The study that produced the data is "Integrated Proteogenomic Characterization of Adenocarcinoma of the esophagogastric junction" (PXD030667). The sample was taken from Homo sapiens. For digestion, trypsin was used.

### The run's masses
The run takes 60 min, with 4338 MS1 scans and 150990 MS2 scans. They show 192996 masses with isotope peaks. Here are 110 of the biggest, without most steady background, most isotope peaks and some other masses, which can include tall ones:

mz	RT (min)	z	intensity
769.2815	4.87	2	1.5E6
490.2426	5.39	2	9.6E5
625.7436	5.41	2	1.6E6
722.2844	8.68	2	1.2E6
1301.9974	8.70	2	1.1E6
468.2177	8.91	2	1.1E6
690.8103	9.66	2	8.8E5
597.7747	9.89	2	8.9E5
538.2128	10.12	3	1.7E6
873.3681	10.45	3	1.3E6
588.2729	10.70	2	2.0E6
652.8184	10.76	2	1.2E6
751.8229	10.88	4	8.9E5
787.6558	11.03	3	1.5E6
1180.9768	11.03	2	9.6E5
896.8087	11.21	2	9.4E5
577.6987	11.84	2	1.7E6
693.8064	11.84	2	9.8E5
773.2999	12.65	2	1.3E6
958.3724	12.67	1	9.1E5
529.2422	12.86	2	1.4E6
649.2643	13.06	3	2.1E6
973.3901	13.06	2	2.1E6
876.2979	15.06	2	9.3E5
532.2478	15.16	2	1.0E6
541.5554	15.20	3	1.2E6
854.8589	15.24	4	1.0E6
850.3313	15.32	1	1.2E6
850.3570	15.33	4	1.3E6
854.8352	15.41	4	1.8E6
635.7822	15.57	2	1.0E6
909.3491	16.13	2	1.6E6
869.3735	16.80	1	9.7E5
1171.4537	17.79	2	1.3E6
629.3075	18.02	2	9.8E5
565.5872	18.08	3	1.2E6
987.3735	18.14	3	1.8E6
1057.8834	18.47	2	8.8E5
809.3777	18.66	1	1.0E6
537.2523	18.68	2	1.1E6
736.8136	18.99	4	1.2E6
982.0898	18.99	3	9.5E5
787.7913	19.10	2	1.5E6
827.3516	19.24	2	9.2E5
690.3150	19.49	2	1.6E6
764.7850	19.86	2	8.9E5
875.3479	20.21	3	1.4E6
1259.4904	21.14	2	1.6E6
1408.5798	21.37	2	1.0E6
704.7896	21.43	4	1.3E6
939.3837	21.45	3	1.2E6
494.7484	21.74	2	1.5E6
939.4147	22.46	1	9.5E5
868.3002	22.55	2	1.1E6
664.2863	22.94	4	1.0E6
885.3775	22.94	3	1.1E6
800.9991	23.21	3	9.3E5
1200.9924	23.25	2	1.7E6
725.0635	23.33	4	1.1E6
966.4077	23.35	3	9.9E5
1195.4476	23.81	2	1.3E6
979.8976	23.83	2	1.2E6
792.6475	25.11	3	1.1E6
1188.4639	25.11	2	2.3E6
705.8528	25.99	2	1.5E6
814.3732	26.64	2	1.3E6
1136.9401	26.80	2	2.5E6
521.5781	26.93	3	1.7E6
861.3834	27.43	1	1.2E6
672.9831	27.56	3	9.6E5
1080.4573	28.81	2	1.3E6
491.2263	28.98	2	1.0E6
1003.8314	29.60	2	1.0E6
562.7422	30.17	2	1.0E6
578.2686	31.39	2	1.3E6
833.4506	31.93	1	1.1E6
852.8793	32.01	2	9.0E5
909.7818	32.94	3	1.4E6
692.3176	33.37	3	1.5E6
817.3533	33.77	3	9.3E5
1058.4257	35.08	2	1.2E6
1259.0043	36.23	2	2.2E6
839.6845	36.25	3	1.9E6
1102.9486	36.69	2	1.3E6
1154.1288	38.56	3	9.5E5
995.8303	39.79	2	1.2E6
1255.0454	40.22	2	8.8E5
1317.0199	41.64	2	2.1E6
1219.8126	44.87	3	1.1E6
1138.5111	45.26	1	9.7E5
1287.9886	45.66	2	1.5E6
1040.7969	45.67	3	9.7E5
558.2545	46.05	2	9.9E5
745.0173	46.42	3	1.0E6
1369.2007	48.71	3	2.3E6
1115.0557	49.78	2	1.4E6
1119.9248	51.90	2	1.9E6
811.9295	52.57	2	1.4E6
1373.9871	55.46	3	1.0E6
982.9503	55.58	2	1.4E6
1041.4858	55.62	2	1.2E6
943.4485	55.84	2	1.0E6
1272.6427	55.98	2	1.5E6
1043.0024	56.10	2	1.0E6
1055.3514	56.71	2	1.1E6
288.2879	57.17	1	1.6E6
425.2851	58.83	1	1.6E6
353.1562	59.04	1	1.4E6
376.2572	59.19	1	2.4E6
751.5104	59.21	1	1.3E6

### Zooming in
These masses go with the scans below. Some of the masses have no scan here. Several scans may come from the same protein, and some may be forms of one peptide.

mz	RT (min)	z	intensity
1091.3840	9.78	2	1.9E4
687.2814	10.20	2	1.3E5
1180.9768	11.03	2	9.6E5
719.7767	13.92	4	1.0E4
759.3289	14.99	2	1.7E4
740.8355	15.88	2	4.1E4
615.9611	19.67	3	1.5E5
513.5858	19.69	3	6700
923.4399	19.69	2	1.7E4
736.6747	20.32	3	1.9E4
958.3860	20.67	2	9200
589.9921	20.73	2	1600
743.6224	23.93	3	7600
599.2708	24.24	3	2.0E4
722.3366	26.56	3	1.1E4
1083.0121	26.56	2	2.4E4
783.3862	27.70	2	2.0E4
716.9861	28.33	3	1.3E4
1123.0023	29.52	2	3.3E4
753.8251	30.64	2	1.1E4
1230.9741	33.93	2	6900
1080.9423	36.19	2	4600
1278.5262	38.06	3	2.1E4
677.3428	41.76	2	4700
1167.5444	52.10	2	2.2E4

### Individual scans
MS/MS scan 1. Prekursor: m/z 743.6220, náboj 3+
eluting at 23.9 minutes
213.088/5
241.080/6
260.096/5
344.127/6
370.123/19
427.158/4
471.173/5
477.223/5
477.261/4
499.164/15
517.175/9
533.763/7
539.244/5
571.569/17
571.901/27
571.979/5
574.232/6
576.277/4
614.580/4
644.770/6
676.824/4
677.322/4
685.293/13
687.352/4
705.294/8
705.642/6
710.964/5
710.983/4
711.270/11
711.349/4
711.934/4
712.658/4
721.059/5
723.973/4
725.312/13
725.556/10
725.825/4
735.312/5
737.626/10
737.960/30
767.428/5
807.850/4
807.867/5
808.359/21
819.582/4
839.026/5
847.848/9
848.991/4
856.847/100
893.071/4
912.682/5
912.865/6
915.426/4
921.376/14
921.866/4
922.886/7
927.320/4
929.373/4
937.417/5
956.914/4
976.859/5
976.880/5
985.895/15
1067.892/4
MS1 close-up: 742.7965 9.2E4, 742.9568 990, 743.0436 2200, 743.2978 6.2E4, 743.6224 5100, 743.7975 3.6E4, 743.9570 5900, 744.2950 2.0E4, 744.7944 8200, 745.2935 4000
Peak labels: 576.277 [y4]; 677.322 [y5]; 915.426 [y7]; 685.293 [y11^2]; 856.847 [y14^2]; 921.376 [y15^2]; 614.580 [y15^3]; 985.895 [y16^2]; 517.175 [b4]; 807.867 [y14-98^2]; 847.848 [y14-18^2]; 912.865 [y15-17^2]; 976.880 [y16-18^2]; 241.080 [b2-18]; 370.123 [b3-18]; 499.164 [b4-18]; 710.964 [p-98^3]; 737.626 [p-18^3]; 737.960 [p-17^3]; 344.127 [int. PMD]
Best match: EEEEPMDTSS(+79.97)VTHTEHYK 0.35 or EEEEPMDTS(+79.97)SVTHTEHYK 0.35 or EEEEPMDT(+79.97)SSVTHTEHYK 0.15
The site of the modification is ambiguous.

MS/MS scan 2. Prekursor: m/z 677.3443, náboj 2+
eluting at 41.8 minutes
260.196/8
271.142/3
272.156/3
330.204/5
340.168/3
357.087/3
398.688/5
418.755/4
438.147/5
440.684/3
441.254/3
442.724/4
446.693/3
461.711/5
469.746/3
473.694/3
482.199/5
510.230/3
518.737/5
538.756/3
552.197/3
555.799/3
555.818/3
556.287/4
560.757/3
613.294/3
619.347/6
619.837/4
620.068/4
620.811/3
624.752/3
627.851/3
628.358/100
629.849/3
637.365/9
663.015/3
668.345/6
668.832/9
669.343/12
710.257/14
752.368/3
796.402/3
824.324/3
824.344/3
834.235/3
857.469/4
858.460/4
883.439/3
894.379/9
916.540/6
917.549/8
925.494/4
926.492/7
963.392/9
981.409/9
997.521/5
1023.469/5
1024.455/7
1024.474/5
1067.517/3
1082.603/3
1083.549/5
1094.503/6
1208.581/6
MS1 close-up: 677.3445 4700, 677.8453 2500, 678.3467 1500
Peak labels: 260.196 [y2]; 916.540 [y9]; 1083.549 [y10]; 438.147 [b3]; 710.257 [b6]; 894.379 [b8]; 981.409 [b9]; 1094.503 [b10]; 340.168 [b3-98]; 796.402 [b8-98]; 883.439 [b9-98]; 963.392 [b9-18]; 482.199 [b9-18^2]; 628.358 [p-98^2]; 668.345 [p-18^2]; 668.832 [p-17^2]
Best match: RNS(+79.97)GSQLASLLK 0.98

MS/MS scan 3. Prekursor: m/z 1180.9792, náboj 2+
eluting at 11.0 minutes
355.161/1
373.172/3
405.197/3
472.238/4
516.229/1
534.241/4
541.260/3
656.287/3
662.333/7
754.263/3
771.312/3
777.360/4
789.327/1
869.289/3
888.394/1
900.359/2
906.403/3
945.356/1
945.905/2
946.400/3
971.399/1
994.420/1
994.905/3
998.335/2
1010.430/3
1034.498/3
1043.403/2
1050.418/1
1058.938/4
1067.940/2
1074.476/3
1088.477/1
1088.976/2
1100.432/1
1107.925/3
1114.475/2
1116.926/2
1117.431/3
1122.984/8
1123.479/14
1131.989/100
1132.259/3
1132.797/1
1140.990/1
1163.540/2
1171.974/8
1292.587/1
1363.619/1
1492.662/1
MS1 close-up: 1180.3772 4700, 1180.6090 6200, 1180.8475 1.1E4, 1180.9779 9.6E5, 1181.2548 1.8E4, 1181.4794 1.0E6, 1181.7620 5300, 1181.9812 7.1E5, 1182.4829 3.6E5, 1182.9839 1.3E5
Peak labels: -
Best match: unknown

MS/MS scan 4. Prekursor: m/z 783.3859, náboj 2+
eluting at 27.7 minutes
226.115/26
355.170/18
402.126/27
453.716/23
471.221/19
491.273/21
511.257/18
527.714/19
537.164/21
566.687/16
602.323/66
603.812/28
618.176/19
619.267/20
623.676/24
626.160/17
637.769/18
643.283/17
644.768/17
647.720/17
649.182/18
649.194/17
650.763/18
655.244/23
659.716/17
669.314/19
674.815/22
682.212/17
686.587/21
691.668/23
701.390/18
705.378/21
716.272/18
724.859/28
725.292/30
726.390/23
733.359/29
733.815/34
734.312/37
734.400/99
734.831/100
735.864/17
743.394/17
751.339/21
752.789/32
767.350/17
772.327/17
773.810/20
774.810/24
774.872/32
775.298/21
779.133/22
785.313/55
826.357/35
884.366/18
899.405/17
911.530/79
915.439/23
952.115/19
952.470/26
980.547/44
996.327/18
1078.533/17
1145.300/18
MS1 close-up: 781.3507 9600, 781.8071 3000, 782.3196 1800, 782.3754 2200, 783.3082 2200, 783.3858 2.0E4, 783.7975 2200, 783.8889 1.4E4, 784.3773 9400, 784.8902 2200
Peak labels: 602.323 [y5]; 701.390 [y6]; 911.530 [y8]; 1078.533 [y9]; 603.812 [y10^2]; 655.244 [b6]; 980.547 [y9-98]; 471.221 [b5-17]; 734.400 [p-98^2]; 774.872 [p-17^2]
Best match: SASNKS(+79.97)PLVLEANR 0.90

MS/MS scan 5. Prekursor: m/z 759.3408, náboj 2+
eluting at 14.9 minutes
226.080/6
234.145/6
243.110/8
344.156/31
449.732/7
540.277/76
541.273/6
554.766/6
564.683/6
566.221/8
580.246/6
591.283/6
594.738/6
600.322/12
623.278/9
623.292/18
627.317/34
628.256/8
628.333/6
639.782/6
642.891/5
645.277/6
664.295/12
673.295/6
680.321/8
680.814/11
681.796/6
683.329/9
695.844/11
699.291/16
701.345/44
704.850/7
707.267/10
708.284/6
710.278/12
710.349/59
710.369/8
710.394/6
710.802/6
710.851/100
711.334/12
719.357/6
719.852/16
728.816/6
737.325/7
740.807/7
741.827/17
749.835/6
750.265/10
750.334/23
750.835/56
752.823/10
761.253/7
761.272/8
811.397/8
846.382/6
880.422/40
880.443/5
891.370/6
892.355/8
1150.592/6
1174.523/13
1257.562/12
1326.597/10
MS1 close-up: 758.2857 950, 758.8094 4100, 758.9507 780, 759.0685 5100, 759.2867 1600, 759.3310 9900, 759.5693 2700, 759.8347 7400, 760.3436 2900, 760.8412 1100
Peak labels: 243.110 [y2]; 344.156 [y3]; 540.277 [y5]; 707.267 [y6]; 891.370 [y8]; 623.292 [y11^2]; 627.317 [b6]; 811.397 [b8]; 1174.523 [b11]; 681.796 [b13^2]; 880.422 [b9-98]; 1257.562 [b12-18]; 673.295 [b13-17^2]; 710.349 [p-98^2]; 750.334 [p-18^2]; 750.835 [p-17^2]
Best match: SANPTRPSS(+79.97)PVTSH 0.95

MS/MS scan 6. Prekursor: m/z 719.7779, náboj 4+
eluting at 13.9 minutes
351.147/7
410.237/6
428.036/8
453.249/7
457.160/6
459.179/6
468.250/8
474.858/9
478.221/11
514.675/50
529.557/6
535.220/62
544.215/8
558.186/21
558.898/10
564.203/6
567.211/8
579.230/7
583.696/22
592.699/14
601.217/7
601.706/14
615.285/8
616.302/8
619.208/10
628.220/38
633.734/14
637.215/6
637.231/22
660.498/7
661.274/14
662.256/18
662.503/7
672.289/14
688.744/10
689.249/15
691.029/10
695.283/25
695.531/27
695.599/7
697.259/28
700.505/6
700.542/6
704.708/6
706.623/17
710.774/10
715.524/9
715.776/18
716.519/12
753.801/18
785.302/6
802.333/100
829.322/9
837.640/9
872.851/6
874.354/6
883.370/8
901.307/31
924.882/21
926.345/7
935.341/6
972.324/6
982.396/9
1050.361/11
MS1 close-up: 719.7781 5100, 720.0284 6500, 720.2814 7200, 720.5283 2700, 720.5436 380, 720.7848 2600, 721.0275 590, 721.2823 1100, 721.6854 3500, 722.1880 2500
Peak labels: 478.221 [y4]; 615.285 [y5]; 935.341 [y7]; 1050.361 [y8]; 697.259 [y11^2]; 753.801 [y12^2]; 802.333 [y13^2]; 535.220 [y13^3]; 558.898 [y14^3]; 924.882 [y16^2]; 982.396 [y17^2]; 706.623 [y19^3]; 662.256 [y23^4]; 457.160 [b8^2]; 514.675 [b9^2]; 558.186 [b10^2]; 601.706 [b11^2]; 637.231 [b12^2]; 829.322 [b22^3]; 459.179 [y7-18^2]; 567.211 [y9-18^2]; 688.744 [y11-17^2]; 872.851 [y15-17^2]; 661.274 [b6-98]; 592.699 [b11-18^2]; 628.220 [b12-18^2]; 695.283 [p-98^4]; 715.524 [p-17^4]; 410.237 [int. APIQ]; 662.503 [y23^4 iso1]; 689.249 [y11-17^2 iso1]; 695.531 [p-98^4 iso1]; 715.776 [p-17^4 iso1]
Best match: TEHSHS(+79.97)PGDSSAPIQNTDC(+57.02)C(+57.02)HSSER 0.65 or TEHS(+79.97)HSPGDSSAPIQNTDC(+57.02)C(+57.02)HSSER 0.25 or T(+79.97)EHSHSPGDSSAPIQNTDC(+57.02)C(+57.02)HSSER 0.10
The site of the modification is ambiguous.

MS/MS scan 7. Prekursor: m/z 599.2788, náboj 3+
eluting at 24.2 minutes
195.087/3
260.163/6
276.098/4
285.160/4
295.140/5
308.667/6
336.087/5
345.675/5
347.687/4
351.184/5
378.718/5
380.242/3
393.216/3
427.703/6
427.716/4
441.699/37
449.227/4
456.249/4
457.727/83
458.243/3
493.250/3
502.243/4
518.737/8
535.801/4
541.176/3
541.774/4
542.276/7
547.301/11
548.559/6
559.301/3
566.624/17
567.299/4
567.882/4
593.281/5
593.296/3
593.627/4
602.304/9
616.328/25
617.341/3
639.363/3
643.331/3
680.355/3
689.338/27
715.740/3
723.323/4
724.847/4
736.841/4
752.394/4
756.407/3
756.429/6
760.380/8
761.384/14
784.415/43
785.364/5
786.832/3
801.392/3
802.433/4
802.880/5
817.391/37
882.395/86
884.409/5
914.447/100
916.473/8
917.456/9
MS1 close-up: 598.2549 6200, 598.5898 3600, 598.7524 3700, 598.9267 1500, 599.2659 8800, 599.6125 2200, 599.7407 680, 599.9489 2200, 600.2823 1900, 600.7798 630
Peak labels: 276.098 [y2]; 602.304 [y5]; 689.338 [y6]; 760.380 [y7]; 817.391 [y8]; 914.447 [y9]; 457.727 [y9^2]; 493.250 [y10^2]; 541.774 [y11^2]; 723.323 [y14^2]; 801.392 [y15^2]; 195.087 [b2]; 351.184 [b3]; 547.301 [b5]; 882.395 [b8]; 441.699 [b8^2]; 518.737 [b10^2]; 752.394 [y15-98^2]; 616.328 [b6-98]; 308.667 [b6-98^2]; 784.415 [b8-98]; 566.624 [p-98^3]; 593.281 [p-18^3]
Best match: GHRPVS(+79.97)PAPGASGLRPC(+57.02) 0.99

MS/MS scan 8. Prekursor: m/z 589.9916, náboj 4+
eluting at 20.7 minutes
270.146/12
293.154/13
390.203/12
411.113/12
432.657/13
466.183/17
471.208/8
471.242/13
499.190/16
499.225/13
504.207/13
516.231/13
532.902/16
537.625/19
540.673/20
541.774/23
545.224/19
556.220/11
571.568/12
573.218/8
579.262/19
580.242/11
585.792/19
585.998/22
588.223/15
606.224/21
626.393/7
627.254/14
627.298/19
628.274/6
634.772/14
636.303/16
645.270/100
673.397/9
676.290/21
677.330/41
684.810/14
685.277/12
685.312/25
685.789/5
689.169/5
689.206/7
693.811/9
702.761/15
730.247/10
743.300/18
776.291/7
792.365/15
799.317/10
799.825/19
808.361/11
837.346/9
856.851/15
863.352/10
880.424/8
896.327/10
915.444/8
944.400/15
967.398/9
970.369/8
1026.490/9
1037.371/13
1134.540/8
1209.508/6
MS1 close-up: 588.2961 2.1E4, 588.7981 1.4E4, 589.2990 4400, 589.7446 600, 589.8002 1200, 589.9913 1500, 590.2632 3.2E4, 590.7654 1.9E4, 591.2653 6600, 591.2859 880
Peak labels: 677.330 [y5]; 915.444 [y7]; 634.772 [y10^2]; 856.851 [y14^2]; 571.568 [y14^3]; 516.231 [b4]; 645.270 [b5]; 545.224 [b9^2]; 293.154 [y2-17]; 585.792 [y10-98^2]; 636.303 [y11-98^2]; 676.290 [y11-18^2]; 693.811 [y12-98^2]; 799.317 [y13-18^2]; 799.825 [y13-17^2]; 627.254 [b5-18]; 970.369 [b8-18]
Best match: KEEEEPMDTS(+79.97)SVTHTEHYK 0.45 or KEEEEPMDTSS(+79.97)VTHTEHYK 0.30
The site of the modification is ambiguous.

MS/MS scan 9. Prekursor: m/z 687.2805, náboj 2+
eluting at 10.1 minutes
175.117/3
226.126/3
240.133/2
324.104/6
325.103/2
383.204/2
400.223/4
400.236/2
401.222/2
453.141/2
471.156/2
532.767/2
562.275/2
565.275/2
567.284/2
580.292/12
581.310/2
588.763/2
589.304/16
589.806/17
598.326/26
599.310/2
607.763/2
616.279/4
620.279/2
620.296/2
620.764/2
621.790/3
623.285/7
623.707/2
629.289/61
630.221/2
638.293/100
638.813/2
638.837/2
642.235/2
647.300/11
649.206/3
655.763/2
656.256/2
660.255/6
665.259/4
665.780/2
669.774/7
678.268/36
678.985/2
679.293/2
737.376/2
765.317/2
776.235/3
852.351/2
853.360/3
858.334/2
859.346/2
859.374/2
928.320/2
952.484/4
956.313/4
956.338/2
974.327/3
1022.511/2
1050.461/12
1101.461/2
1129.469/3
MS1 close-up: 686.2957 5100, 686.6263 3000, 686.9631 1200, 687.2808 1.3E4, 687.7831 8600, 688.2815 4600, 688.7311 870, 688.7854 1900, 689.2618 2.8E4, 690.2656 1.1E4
Peak labels: 175.117 [y1]; 400.236 [y3]; 598.326 [y5]; 765.317 [y6]; 852.351 [y7]; 1050.461 [y9]; 324.104 [b2]; 776.235 [b6]; 974.327 [b8]; 383.204 [y3-17]; 581.310 [y5-17]; 952.484 [y9-98]; 226.126 [b2-98]; 956.338 [b8-18]; 1101.461 [b10-98]; 638.293 [p-98^2]; 678.268 [p-18^2]
Best match: RS(+79.97)PTSS(+79.97)PTPQR 0.90

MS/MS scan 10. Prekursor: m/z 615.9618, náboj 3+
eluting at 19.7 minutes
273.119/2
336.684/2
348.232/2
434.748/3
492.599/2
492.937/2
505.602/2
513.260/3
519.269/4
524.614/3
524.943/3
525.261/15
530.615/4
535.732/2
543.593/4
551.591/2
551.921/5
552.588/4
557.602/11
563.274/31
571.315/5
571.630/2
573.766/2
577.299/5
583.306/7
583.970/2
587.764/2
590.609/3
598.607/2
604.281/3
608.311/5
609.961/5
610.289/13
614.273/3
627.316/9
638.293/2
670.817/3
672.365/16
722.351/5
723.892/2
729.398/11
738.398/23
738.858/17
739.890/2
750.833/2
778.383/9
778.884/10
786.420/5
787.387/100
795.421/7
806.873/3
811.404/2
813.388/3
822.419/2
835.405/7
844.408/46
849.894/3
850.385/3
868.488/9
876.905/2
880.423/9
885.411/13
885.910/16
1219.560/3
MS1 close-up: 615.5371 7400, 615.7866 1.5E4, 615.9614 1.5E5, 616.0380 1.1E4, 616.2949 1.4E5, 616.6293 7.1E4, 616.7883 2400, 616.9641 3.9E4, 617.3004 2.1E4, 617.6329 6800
Compared with scan 5, the neutral mass is about 328.20 Da heavier. Recurring here: scan 5's b6 and b8. Moved by the same mass, divided by the ion's charge: that scan's y2 to 571.315 (y5 here), y3 to 672.365 (y6 here), y5 to 868.488 (y8 here), y8 to 1219.560 (y11 here), y11^2 to 787.387 (y14^2 here).
Peak labels: 571.315 [y5]; 672.365 [y6]; 336.684 [y6^2]; 868.488 [y8]; 434.748 [y8^2]; 1219.560 [y11]; 610.289 [y11^2]; 738.858 [y13^2]; 787.387 [y14^2]; 525.261 [y14^3]; 844.408 [y15^2]; 563.274 [y15^3]; 273.119 [b3]; 627.316 [b6]; 811.404 [b8]; 587.764 [b11^2]; 638.293 [b12^2]; 806.873 [b15^2]; 850.385 [b16^2]; 738.398 [y14-98^2]; 778.383 [y14-18^2]; 778.884 [y14-17^2]; 795.421 [y15-98^2]; 835.405 [y15-18^2]; 880.423 [b9-98]; 583.306 [p-98^3]; 609.961 [p-18^3]
Best match: SANPTRPSS(+79.97)PVTSHISK 0.95

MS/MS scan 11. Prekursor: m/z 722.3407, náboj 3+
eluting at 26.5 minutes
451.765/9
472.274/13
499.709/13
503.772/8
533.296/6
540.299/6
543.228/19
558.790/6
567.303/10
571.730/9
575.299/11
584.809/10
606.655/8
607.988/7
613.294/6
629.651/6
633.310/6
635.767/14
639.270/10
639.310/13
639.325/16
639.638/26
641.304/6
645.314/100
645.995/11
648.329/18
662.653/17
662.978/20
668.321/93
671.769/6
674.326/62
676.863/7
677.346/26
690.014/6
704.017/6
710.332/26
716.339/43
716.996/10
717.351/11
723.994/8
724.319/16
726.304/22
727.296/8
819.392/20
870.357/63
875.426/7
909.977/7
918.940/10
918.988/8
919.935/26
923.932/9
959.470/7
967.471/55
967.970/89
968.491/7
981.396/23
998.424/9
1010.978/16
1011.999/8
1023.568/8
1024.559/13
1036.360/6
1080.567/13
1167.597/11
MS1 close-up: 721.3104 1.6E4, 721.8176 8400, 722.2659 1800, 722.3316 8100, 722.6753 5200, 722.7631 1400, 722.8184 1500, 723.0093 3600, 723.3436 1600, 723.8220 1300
Peak labels: 472.274 [y4]; 639.270 [y5]; 726.304 [y6]; 870.357 [y8]; 998.424 [y9]; 499.709 [y9^2]; 543.228 [y10^2]; 571.730 [y11^2]; 635.767 [y12^2]; 875.426 [y16^2]; 918.940 [y17^2]; 967.471 [y18^2]; 645.314 [y18^3]; 1010.978 [y19^2]; 674.326 [y19^3]; 1023.568 [b10]; 1080.567 [b11]; 1167.597 [b12]; 648.329 [b13^2]; 981.396 [y9-17]; 503.772 [b10-17^2]; 575.299 [b12-18^2]; 639.325 [b13-18^2]; 716.339 [p-18^3]; 967.970 [y18^2 iso1]
Best match: GSSPSIRPIQGSQGSSS(+79.97)PVEK 0.90 or GSSPSIRPIQGSQGSS(+79.97)SPVEK 0.10
The site of the modification is ambiguous.

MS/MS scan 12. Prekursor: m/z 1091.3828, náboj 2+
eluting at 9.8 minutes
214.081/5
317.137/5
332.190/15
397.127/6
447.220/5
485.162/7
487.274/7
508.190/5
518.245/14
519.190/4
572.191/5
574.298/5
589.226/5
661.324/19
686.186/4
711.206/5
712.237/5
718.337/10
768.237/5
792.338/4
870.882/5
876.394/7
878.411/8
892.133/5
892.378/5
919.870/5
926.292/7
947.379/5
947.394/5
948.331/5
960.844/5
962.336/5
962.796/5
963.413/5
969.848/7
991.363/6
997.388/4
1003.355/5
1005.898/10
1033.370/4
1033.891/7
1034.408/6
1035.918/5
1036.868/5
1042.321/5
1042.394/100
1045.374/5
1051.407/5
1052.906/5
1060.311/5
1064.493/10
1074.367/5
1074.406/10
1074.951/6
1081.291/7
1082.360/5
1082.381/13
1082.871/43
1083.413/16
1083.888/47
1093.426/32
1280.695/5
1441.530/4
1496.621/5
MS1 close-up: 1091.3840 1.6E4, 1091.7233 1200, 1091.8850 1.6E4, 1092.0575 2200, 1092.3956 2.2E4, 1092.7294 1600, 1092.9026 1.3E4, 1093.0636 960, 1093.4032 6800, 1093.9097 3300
Peak labels: 332.190 [y3]; 447.220 [y4]; 518.245 [y5]; 876.394 [y8]; 963.413 [y9]; 317.137 [b2]; 519.190 [b4]; 686.186 [b5]; 768.237 [b12^2]; 1042.394 [p-98^2]; 1082.381 [p-18^2]; 1082.871 [p-17^2]
Best match: C(+57.02)RSDS(+79.97)EDEC(+57.02)STQEADGQK 0.60 or C(+57.02)RSDSEDEC(+57.02)S(+79.97)TQEADGQK 0.15 or C(+57.02)RS(+79.97)DSEDEC(+57.02)STQEADGQK 0.10
The site of the modification is ambiguous.

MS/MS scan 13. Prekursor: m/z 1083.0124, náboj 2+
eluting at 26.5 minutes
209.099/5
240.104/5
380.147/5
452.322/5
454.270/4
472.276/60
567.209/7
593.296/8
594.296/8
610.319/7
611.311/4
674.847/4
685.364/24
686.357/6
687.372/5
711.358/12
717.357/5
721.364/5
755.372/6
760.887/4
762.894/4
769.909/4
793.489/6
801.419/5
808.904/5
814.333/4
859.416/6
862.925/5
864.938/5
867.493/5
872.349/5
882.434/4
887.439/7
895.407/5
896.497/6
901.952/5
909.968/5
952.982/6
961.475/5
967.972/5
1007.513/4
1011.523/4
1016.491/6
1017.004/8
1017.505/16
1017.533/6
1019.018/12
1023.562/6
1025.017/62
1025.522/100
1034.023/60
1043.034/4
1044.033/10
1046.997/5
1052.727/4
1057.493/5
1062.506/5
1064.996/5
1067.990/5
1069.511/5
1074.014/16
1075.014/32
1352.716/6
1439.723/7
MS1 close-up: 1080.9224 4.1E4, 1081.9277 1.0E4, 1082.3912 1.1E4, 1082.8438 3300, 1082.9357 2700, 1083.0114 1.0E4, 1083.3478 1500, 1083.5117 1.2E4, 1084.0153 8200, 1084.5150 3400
Peak labels: 472.276 [y4]; 685.364 [b7]; 1023.562 [b10]; 1352.716 [b14]; 1439.723 [b15]; 454.270 [y4-18]; 769.909 [y15-98^2]; 711.358 [b15-18^2]; 755.372 [b16-17^2]; 1034.023 [p-98^2]; 1074.014 [p-18^2]
Best match: GSSPSIRPIQGSQGSSS(+79.97)PVEK 0.80 or GSSPSIRPIQGSQGSS(+79.97)SPVEK 0.05
The site of the modification is ambiguous.

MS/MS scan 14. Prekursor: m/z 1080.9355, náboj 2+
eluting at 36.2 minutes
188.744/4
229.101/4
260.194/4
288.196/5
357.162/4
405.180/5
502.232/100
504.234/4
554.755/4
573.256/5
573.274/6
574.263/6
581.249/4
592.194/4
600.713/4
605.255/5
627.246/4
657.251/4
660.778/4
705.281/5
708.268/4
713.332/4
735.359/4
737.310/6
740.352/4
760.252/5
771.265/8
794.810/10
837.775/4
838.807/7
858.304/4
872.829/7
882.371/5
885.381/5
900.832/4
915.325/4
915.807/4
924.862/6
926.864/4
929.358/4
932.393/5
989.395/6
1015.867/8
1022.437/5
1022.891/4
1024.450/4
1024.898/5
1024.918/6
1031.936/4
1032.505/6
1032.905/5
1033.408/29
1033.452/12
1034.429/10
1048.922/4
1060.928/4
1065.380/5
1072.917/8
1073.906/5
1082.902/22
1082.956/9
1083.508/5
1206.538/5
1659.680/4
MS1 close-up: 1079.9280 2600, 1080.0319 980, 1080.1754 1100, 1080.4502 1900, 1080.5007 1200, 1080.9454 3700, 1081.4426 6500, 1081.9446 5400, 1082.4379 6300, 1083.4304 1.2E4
Peak labels: 405.180 [y4]; 502.232 [y5]; 573.274 [y6]; 771.265 [b7]; 915.325 [b9]; 794.810 [b16^2]; 1659.680 [b17]; 1033.408 [b11-98]; 600.713 [b12-18^2]; 657.251 [b13-18^2]; 1031.936 [p-98^2]; 357.162 [int. APMG]
Best match: S(+79.97)SRDSSAGSDTSLEGAAPMGPT 0.30 or SSRDS(+79.97)SAGSDTSLEGAAPMGPT 0.20 or SSRDSS(+79.97)AGSDTSLEGAAPMGPT 0.15 or SS(+79.97)RDSSAGSDTSLEGAAPMGPT 0.15
The site of the modification is ambiguous.

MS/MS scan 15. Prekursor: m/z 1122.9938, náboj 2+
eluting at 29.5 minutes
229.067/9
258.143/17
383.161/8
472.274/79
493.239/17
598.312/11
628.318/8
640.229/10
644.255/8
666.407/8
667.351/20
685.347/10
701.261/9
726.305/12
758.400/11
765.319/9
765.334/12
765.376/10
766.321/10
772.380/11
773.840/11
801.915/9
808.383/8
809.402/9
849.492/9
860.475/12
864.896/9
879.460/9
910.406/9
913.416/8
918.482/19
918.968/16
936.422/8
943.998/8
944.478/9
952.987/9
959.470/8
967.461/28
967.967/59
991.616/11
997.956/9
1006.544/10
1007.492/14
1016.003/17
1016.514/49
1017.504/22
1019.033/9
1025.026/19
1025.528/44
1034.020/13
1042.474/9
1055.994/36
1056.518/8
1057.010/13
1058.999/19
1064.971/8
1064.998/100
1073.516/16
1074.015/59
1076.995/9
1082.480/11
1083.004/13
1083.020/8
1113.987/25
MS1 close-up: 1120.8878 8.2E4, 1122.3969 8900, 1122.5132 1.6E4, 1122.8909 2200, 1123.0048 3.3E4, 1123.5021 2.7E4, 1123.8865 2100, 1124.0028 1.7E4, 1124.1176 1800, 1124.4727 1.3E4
Relative to scan 11, this peptide measures about 79.97 Da heavier. Recurring here: scan 11's y4, y6 and y18^2.
Peak labels: 472.274 [y4]; 726.305 [y6]; 967.461 [y18^2]; 765.334 [b7]; 258.143 [y2-18]; 628.318 [y6-98]; 772.380 [y8-98]; 918.482 [y18-98^2]; 1042.474 [y19-17^2]; 667.351 [b7-98]; 936.422 [b19-98^2]; 1074.015 [p-98^2]; 1113.987 [p-18^2]; 967.967 [y18^2 iso1]
Best match: GSS(+79.97)PSIRPIQGSQGSSS(+79.97)PVEK 0.60 or GSS(+79.97)PSIRPIQGSQGSS(+79.97)SPVEK 0.10 or GS(+79.97)SPSIRPIQGSQGSSS(+79.97)PVEK 0.10
The site of the modification is ambiguous.

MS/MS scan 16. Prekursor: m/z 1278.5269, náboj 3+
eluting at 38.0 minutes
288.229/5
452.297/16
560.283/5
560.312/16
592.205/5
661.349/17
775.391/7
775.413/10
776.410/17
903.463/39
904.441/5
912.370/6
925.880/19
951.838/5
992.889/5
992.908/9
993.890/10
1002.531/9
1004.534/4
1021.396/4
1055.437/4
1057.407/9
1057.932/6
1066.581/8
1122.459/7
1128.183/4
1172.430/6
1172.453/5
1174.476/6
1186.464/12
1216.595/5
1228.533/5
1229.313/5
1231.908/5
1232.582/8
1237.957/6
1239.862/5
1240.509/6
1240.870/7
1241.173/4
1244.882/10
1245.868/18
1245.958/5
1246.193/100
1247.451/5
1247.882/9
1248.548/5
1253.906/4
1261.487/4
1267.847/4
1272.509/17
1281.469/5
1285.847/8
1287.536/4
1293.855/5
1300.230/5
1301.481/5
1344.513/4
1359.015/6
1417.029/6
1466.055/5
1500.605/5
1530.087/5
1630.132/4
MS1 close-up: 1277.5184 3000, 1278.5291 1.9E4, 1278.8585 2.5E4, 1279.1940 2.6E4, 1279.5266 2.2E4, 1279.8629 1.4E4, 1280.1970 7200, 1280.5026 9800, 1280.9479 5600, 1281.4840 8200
Peak labels: 560.312 [y5]; 775.413 [y7]; 903.463 [y8]; 1002.531 [y9]; 1186.464 [y20^2]; 452.297 [b4]; 1232.582 [b10]; 992.908 [b16^2]; 1057.407 [b17^2]; 1172.453 [b19^2]; 1301.481 [b21^2]; 1359.015 [b22^2]; 1466.055 [b24^2]; 1530.087 [b25^2]; 1055.437 [y18-18^2]; 1245.868 [p-98^3]; 1272.509 [p-18^3]
Best match: VPVRPPQQY(+79.97)SDDEDDYEDDEEDDVQNTNSALR 0.35 or VPVRPPQQYS(+79.97)DDEDDYEDDEEDDVQNTNSALR 0.30 or VPVRPPQQYSDDEDDY(+79.97)EDDEEDDVQNTNSALR 0.20
The site of the modification is ambiguous.

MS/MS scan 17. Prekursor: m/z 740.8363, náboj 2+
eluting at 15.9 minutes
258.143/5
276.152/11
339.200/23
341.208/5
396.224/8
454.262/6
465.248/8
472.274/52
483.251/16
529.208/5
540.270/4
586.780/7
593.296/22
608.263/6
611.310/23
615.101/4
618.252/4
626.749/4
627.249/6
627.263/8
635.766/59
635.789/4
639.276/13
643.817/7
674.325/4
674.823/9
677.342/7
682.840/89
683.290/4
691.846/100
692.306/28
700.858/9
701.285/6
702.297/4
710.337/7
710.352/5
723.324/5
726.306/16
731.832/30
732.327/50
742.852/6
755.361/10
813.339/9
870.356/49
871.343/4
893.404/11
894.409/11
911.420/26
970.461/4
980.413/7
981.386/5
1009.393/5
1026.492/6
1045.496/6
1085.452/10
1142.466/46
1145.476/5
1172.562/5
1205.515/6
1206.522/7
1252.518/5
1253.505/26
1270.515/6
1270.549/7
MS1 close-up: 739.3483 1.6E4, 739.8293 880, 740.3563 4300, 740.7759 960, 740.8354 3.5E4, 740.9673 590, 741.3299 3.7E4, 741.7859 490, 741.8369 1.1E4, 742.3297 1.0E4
Against scan 11, this peptide measures about 684.34 Da lighter. Shared peaks include that scan's y4, y5, y6, y8 and y12^2. Shifted by that mass: that scan's b11 to 396.224 (b4 here), b12 to 483.251 (b5 here).
Peak labels: 276.152 [y2]; 472.274 [y4]; 639.276 [y5]; 726.306 [y6]; 813.339 [y7]; 870.356 [y8]; 1085.452 [y10]; 1142.466 [y11]; 1270.515 [y12]; 635.766 [y12^2]; 692.306 [y13^2]; 339.200 [b3]; 396.224 [b4]; 483.251 [b5]; 611.310 [b6]; 755.361 [b8]; 1009.393 [b10]; 1205.515 [b12]; 258.143 [y2-18]; 454.262 [y4-18]; 980.413 [y9-18]; 981.386 [y9-17]; 1172.562 [y12-98]; 1252.518 [y12-18]; 1253.505 [y12-17]; 586.780 [y12-98^2]; 626.749 [y12-18^2]; 627.249 [y12-17^2]; 683.290 [y13-18^2]; 465.248 [b5-18]; 593.296 [b6-18]; 911.420 [b10-98]; 691.846 [p-98^2]; 731.832 [p-18^2]; 732.327 [p-17^2]; 1206.522 [b12 iso1]
Best match: PIQGSQGSSS(+79.97)PVEK 0.80 or PIQGSQGSS(+79.97)SPVEK 0.15
The site of the modification is ambiguous.

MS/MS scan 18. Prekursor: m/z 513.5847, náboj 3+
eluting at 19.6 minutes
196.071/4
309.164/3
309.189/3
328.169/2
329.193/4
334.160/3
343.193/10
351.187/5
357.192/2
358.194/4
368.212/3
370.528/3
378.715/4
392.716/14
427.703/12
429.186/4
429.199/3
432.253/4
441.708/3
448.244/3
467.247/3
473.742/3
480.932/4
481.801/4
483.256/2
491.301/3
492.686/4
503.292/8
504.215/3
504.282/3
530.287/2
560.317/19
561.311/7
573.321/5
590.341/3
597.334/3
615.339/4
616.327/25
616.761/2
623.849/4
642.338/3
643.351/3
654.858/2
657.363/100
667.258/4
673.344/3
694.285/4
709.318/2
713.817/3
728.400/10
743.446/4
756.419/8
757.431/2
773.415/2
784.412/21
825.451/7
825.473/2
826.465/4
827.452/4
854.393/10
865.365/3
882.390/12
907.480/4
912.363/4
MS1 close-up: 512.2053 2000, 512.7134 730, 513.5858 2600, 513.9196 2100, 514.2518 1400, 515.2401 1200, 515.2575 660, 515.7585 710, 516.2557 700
Compared with scan 7, this peptide measures about 257.08 Da lighter. The peaks in common include scan 7's b3, b8 and b8^2. Moved by the same mass, divided by the ion's charge: that scan's y6 to 432.253 (y4 here), y7 to 503.292 (y5 here), y8 to 560.317 (y6 here), y9 to 657.363 (y7 here), y9^2 to 329.193 (y7^2 here).
Peak labels: 432.253 [y4]; 503.292 [y5]; 560.317 [y6]; 657.363 [y7]; 329.193 [y7^2]; 728.400 [y8]; 825.451 [y9]; 351.187 [b3]; 448.244 [b4]; 882.390 [b8]; 441.708 [b8^2]; 623.849 [y13-98^2]; 334.160 [b3-17]; 530.287 [b5-17]; 616.327 [b6-98]; 357.192 [b7-98^2]; 784.412 [b8-98]; 865.365 [b8-17]; 392.716 [b8-98^2]; 854.393 [a8]; 480.932 [p-98^3]; 483.256 [int. PGASGL]
Best match: GHRPVS(+79.97)PAPGASGLR 0.99

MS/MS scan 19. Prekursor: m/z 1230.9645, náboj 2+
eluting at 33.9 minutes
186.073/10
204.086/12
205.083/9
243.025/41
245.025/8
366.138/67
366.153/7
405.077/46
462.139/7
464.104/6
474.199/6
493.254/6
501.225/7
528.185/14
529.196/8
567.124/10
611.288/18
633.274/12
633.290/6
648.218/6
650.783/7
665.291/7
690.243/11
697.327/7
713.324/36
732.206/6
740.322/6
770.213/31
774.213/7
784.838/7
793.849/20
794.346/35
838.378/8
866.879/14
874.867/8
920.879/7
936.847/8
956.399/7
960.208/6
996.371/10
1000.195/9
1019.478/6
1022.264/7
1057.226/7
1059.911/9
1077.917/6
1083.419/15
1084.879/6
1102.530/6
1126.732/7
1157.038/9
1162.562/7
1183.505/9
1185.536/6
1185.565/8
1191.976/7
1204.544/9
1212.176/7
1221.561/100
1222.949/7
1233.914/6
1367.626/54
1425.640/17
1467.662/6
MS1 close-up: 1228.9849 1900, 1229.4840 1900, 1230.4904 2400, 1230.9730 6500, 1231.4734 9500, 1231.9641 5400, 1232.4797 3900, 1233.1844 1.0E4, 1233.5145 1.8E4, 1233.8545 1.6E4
Peak labels: -
Best match: no confident match

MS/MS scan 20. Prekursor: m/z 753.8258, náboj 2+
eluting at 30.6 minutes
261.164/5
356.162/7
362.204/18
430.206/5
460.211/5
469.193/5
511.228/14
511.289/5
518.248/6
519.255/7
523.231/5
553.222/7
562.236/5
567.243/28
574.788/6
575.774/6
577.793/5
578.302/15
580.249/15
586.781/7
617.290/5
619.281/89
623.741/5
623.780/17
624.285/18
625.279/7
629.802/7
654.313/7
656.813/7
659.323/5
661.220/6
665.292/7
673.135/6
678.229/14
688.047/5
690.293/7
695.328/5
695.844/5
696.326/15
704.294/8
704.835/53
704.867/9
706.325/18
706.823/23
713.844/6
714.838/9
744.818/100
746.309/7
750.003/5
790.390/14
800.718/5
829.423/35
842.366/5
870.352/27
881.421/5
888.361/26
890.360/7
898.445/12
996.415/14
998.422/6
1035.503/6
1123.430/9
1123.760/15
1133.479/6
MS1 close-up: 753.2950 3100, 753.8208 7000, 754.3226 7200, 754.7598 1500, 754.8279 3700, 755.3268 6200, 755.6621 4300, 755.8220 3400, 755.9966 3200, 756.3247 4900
Peak labels: 362.204 [y4]; 619.281 [y6]; 829.423 [y8]; 996.415 [y9]; 1133.479 [y10]; 567.243 [y10^2]; 623.780 [y11^2]; 511.228 [b4]; 678.229 [b5]; 888.361 [b7]; 623.741 [b10^2]; 898.445 [y9-98]; 1035.503 [y10-98]; 518.248 [y10-98^2]; 574.788 [y11-98^2]; 356.162 [b3-18]; 580.249 [b5-98]; 790.390 [b7-98]; 870.352 [b7-18]; 704.835 [p-98^2]; 744.818 [p-18^2]; 624.285 [y11^2 iso1]
Best match: EMLHS(+79.97)PLPC(+57.02)TGGK 0.99

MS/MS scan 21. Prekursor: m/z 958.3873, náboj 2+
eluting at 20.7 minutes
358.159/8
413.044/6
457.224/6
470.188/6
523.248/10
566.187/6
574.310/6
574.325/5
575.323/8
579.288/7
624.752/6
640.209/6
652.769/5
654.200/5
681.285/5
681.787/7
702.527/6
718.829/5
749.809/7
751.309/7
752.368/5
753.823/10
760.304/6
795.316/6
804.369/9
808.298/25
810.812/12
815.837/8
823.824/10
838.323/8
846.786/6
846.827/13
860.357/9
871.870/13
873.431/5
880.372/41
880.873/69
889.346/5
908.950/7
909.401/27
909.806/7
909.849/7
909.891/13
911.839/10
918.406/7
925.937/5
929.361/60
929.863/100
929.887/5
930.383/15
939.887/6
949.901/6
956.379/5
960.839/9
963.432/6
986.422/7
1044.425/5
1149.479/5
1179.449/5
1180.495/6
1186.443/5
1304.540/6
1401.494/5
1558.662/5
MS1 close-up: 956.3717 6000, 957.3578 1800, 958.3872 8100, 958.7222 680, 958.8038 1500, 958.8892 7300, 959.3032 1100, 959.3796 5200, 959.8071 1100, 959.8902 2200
Peak labels: -
Best match: not identified

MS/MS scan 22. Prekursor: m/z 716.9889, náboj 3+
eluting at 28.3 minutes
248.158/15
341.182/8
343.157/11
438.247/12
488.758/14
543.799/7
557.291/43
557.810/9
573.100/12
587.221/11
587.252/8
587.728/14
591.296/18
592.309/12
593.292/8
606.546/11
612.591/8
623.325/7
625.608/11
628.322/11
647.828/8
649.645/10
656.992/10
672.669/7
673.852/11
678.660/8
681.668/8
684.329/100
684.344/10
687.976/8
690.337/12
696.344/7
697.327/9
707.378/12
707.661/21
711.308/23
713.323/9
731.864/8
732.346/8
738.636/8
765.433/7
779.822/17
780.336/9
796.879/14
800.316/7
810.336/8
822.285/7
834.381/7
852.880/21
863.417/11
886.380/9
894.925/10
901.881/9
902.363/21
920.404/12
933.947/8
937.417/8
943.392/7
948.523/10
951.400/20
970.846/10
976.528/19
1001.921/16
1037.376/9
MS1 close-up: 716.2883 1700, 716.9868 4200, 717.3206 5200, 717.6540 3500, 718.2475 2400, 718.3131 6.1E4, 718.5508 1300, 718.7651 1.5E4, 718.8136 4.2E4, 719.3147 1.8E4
Peak labels: 248.158 [y2]; 591.296 [y5]; 587.221 [y9^2]; 687.976 [y18^3]; 438.247 [b4]; 863.417 [b9]; 976.528 [b10]; 488.758 [b10^2]; 557.291 [b11^2]; 779.822 [b14^2]; 901.881 [b16^2]; 951.400 [b17^2]; 1001.921 [b18^2]; 933.947 [y17-98^2]; 713.323 [b13-18^2]; 852.880 [b16-98^2]; 948.523 [a10]; 684.329 [p-98^3]; 711.308 [p-17^3]; 587.728 [y9^2 iso1]
Best match: SPPRPSPGSLHYS(+79.97)DEDVTK 0.85

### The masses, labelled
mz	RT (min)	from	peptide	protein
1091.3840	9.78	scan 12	C(+57.02)RSDS(+79.97)EDEC(+57.02)STQEADGQK (site uncertain)	PI4KA (or a close relative)
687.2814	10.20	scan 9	RS(+79.97)PTSS(+79.97)PTPQR	DNM1
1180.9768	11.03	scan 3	unlabelled	-
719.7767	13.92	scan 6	TEHSHS(+79.97)PGDSSAPIQNTDC(+57.02)C(+57.02)HSSER (site uncertain)	RLF
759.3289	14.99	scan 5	SANPTRPSS(+79.97)PVTSH	BAP1
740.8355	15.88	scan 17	PIQGSQGSSS(+79.97)PVEK (site uncertain)	BAP1
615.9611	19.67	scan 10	SANPTRPSS(+79.97)PVTSHISK	BAP1
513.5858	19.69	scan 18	GHRPVS(+79.97)PAPGASGLR	RLF
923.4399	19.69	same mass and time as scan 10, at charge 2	SANPTRPSS(+79.97)PVTSHISK	BAP1
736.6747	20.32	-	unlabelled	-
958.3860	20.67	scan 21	unlabelled	-
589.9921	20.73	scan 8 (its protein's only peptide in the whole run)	KEEEEPMDTS(+79.97)SVTHTEHYK (only a guess)	HNRNPR, if the peptide is right (rests on one peptide)
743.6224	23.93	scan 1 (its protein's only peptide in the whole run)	EEEEPMDTSS(+79.97)VTHTEHYK (site uncertain)	HNRNPR (rests on one peptide)
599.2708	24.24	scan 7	GHRPVS(+79.97)PAPGASGLRPC(+57.02)	RLF
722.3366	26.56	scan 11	GSSPSIRPIQGSQGSSS(+79.97)PVEK (site uncertain)	BAP1
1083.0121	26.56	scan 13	GSSPSIRPIQGSQGSSS(+79.97)PVEK (site uncertain)	BAP1
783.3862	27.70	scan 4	SASNKS(+79.97)PLVLEANR	BAP1
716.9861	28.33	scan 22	SPPRPSPGSLHYS(+79.97)DEDVTK	SDK2
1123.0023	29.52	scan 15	GSS(+79.97)PSIRPIQGSQGSSS(+79.97)PVEK (uncertain)	BAP1, if the peptide is right
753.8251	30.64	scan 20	EMLHS(+79.97)PLPC(+57.02)TGGK	SARM1
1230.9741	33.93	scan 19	unlabelled	-
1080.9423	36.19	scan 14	S(+79.97)SRDSSAGSDTSLEGAAPMGPT (site uncertain)	SARM1
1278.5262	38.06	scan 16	VPVRPPQQY(+79.97)SDDEDDYEDDEEDDVQNTNSALR (site uncertain)	BAP1
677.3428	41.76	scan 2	RNS(+79.97)GSQLASLLK	SARM1
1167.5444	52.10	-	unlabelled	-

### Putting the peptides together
- Scans 2, 14 and 20: 3 peptides of NAD(+) hydrolase SARM1 (SARM1, Q6SZW1). These scans cover residues 544-556, 570-581 and 703-724 of its 724 residues.
- Scans 4, 5, 10, 11, 13, 16 and 17: 6 peptides of Ubiquitin carboxyl-terminal hydrolase BAP1 (BAP1, Q92560). These scans cover residues 287-300, 386-417, 513-529 and 581-601 of its 729 residues. Scan 15 may belong here too.
- Scans 6, 7 and 18: 3 peptides of Zinc finger protein Rlf (RLF, Q13129). These scans cover residues 36-52 and 1623-1647 of its 1914 residues.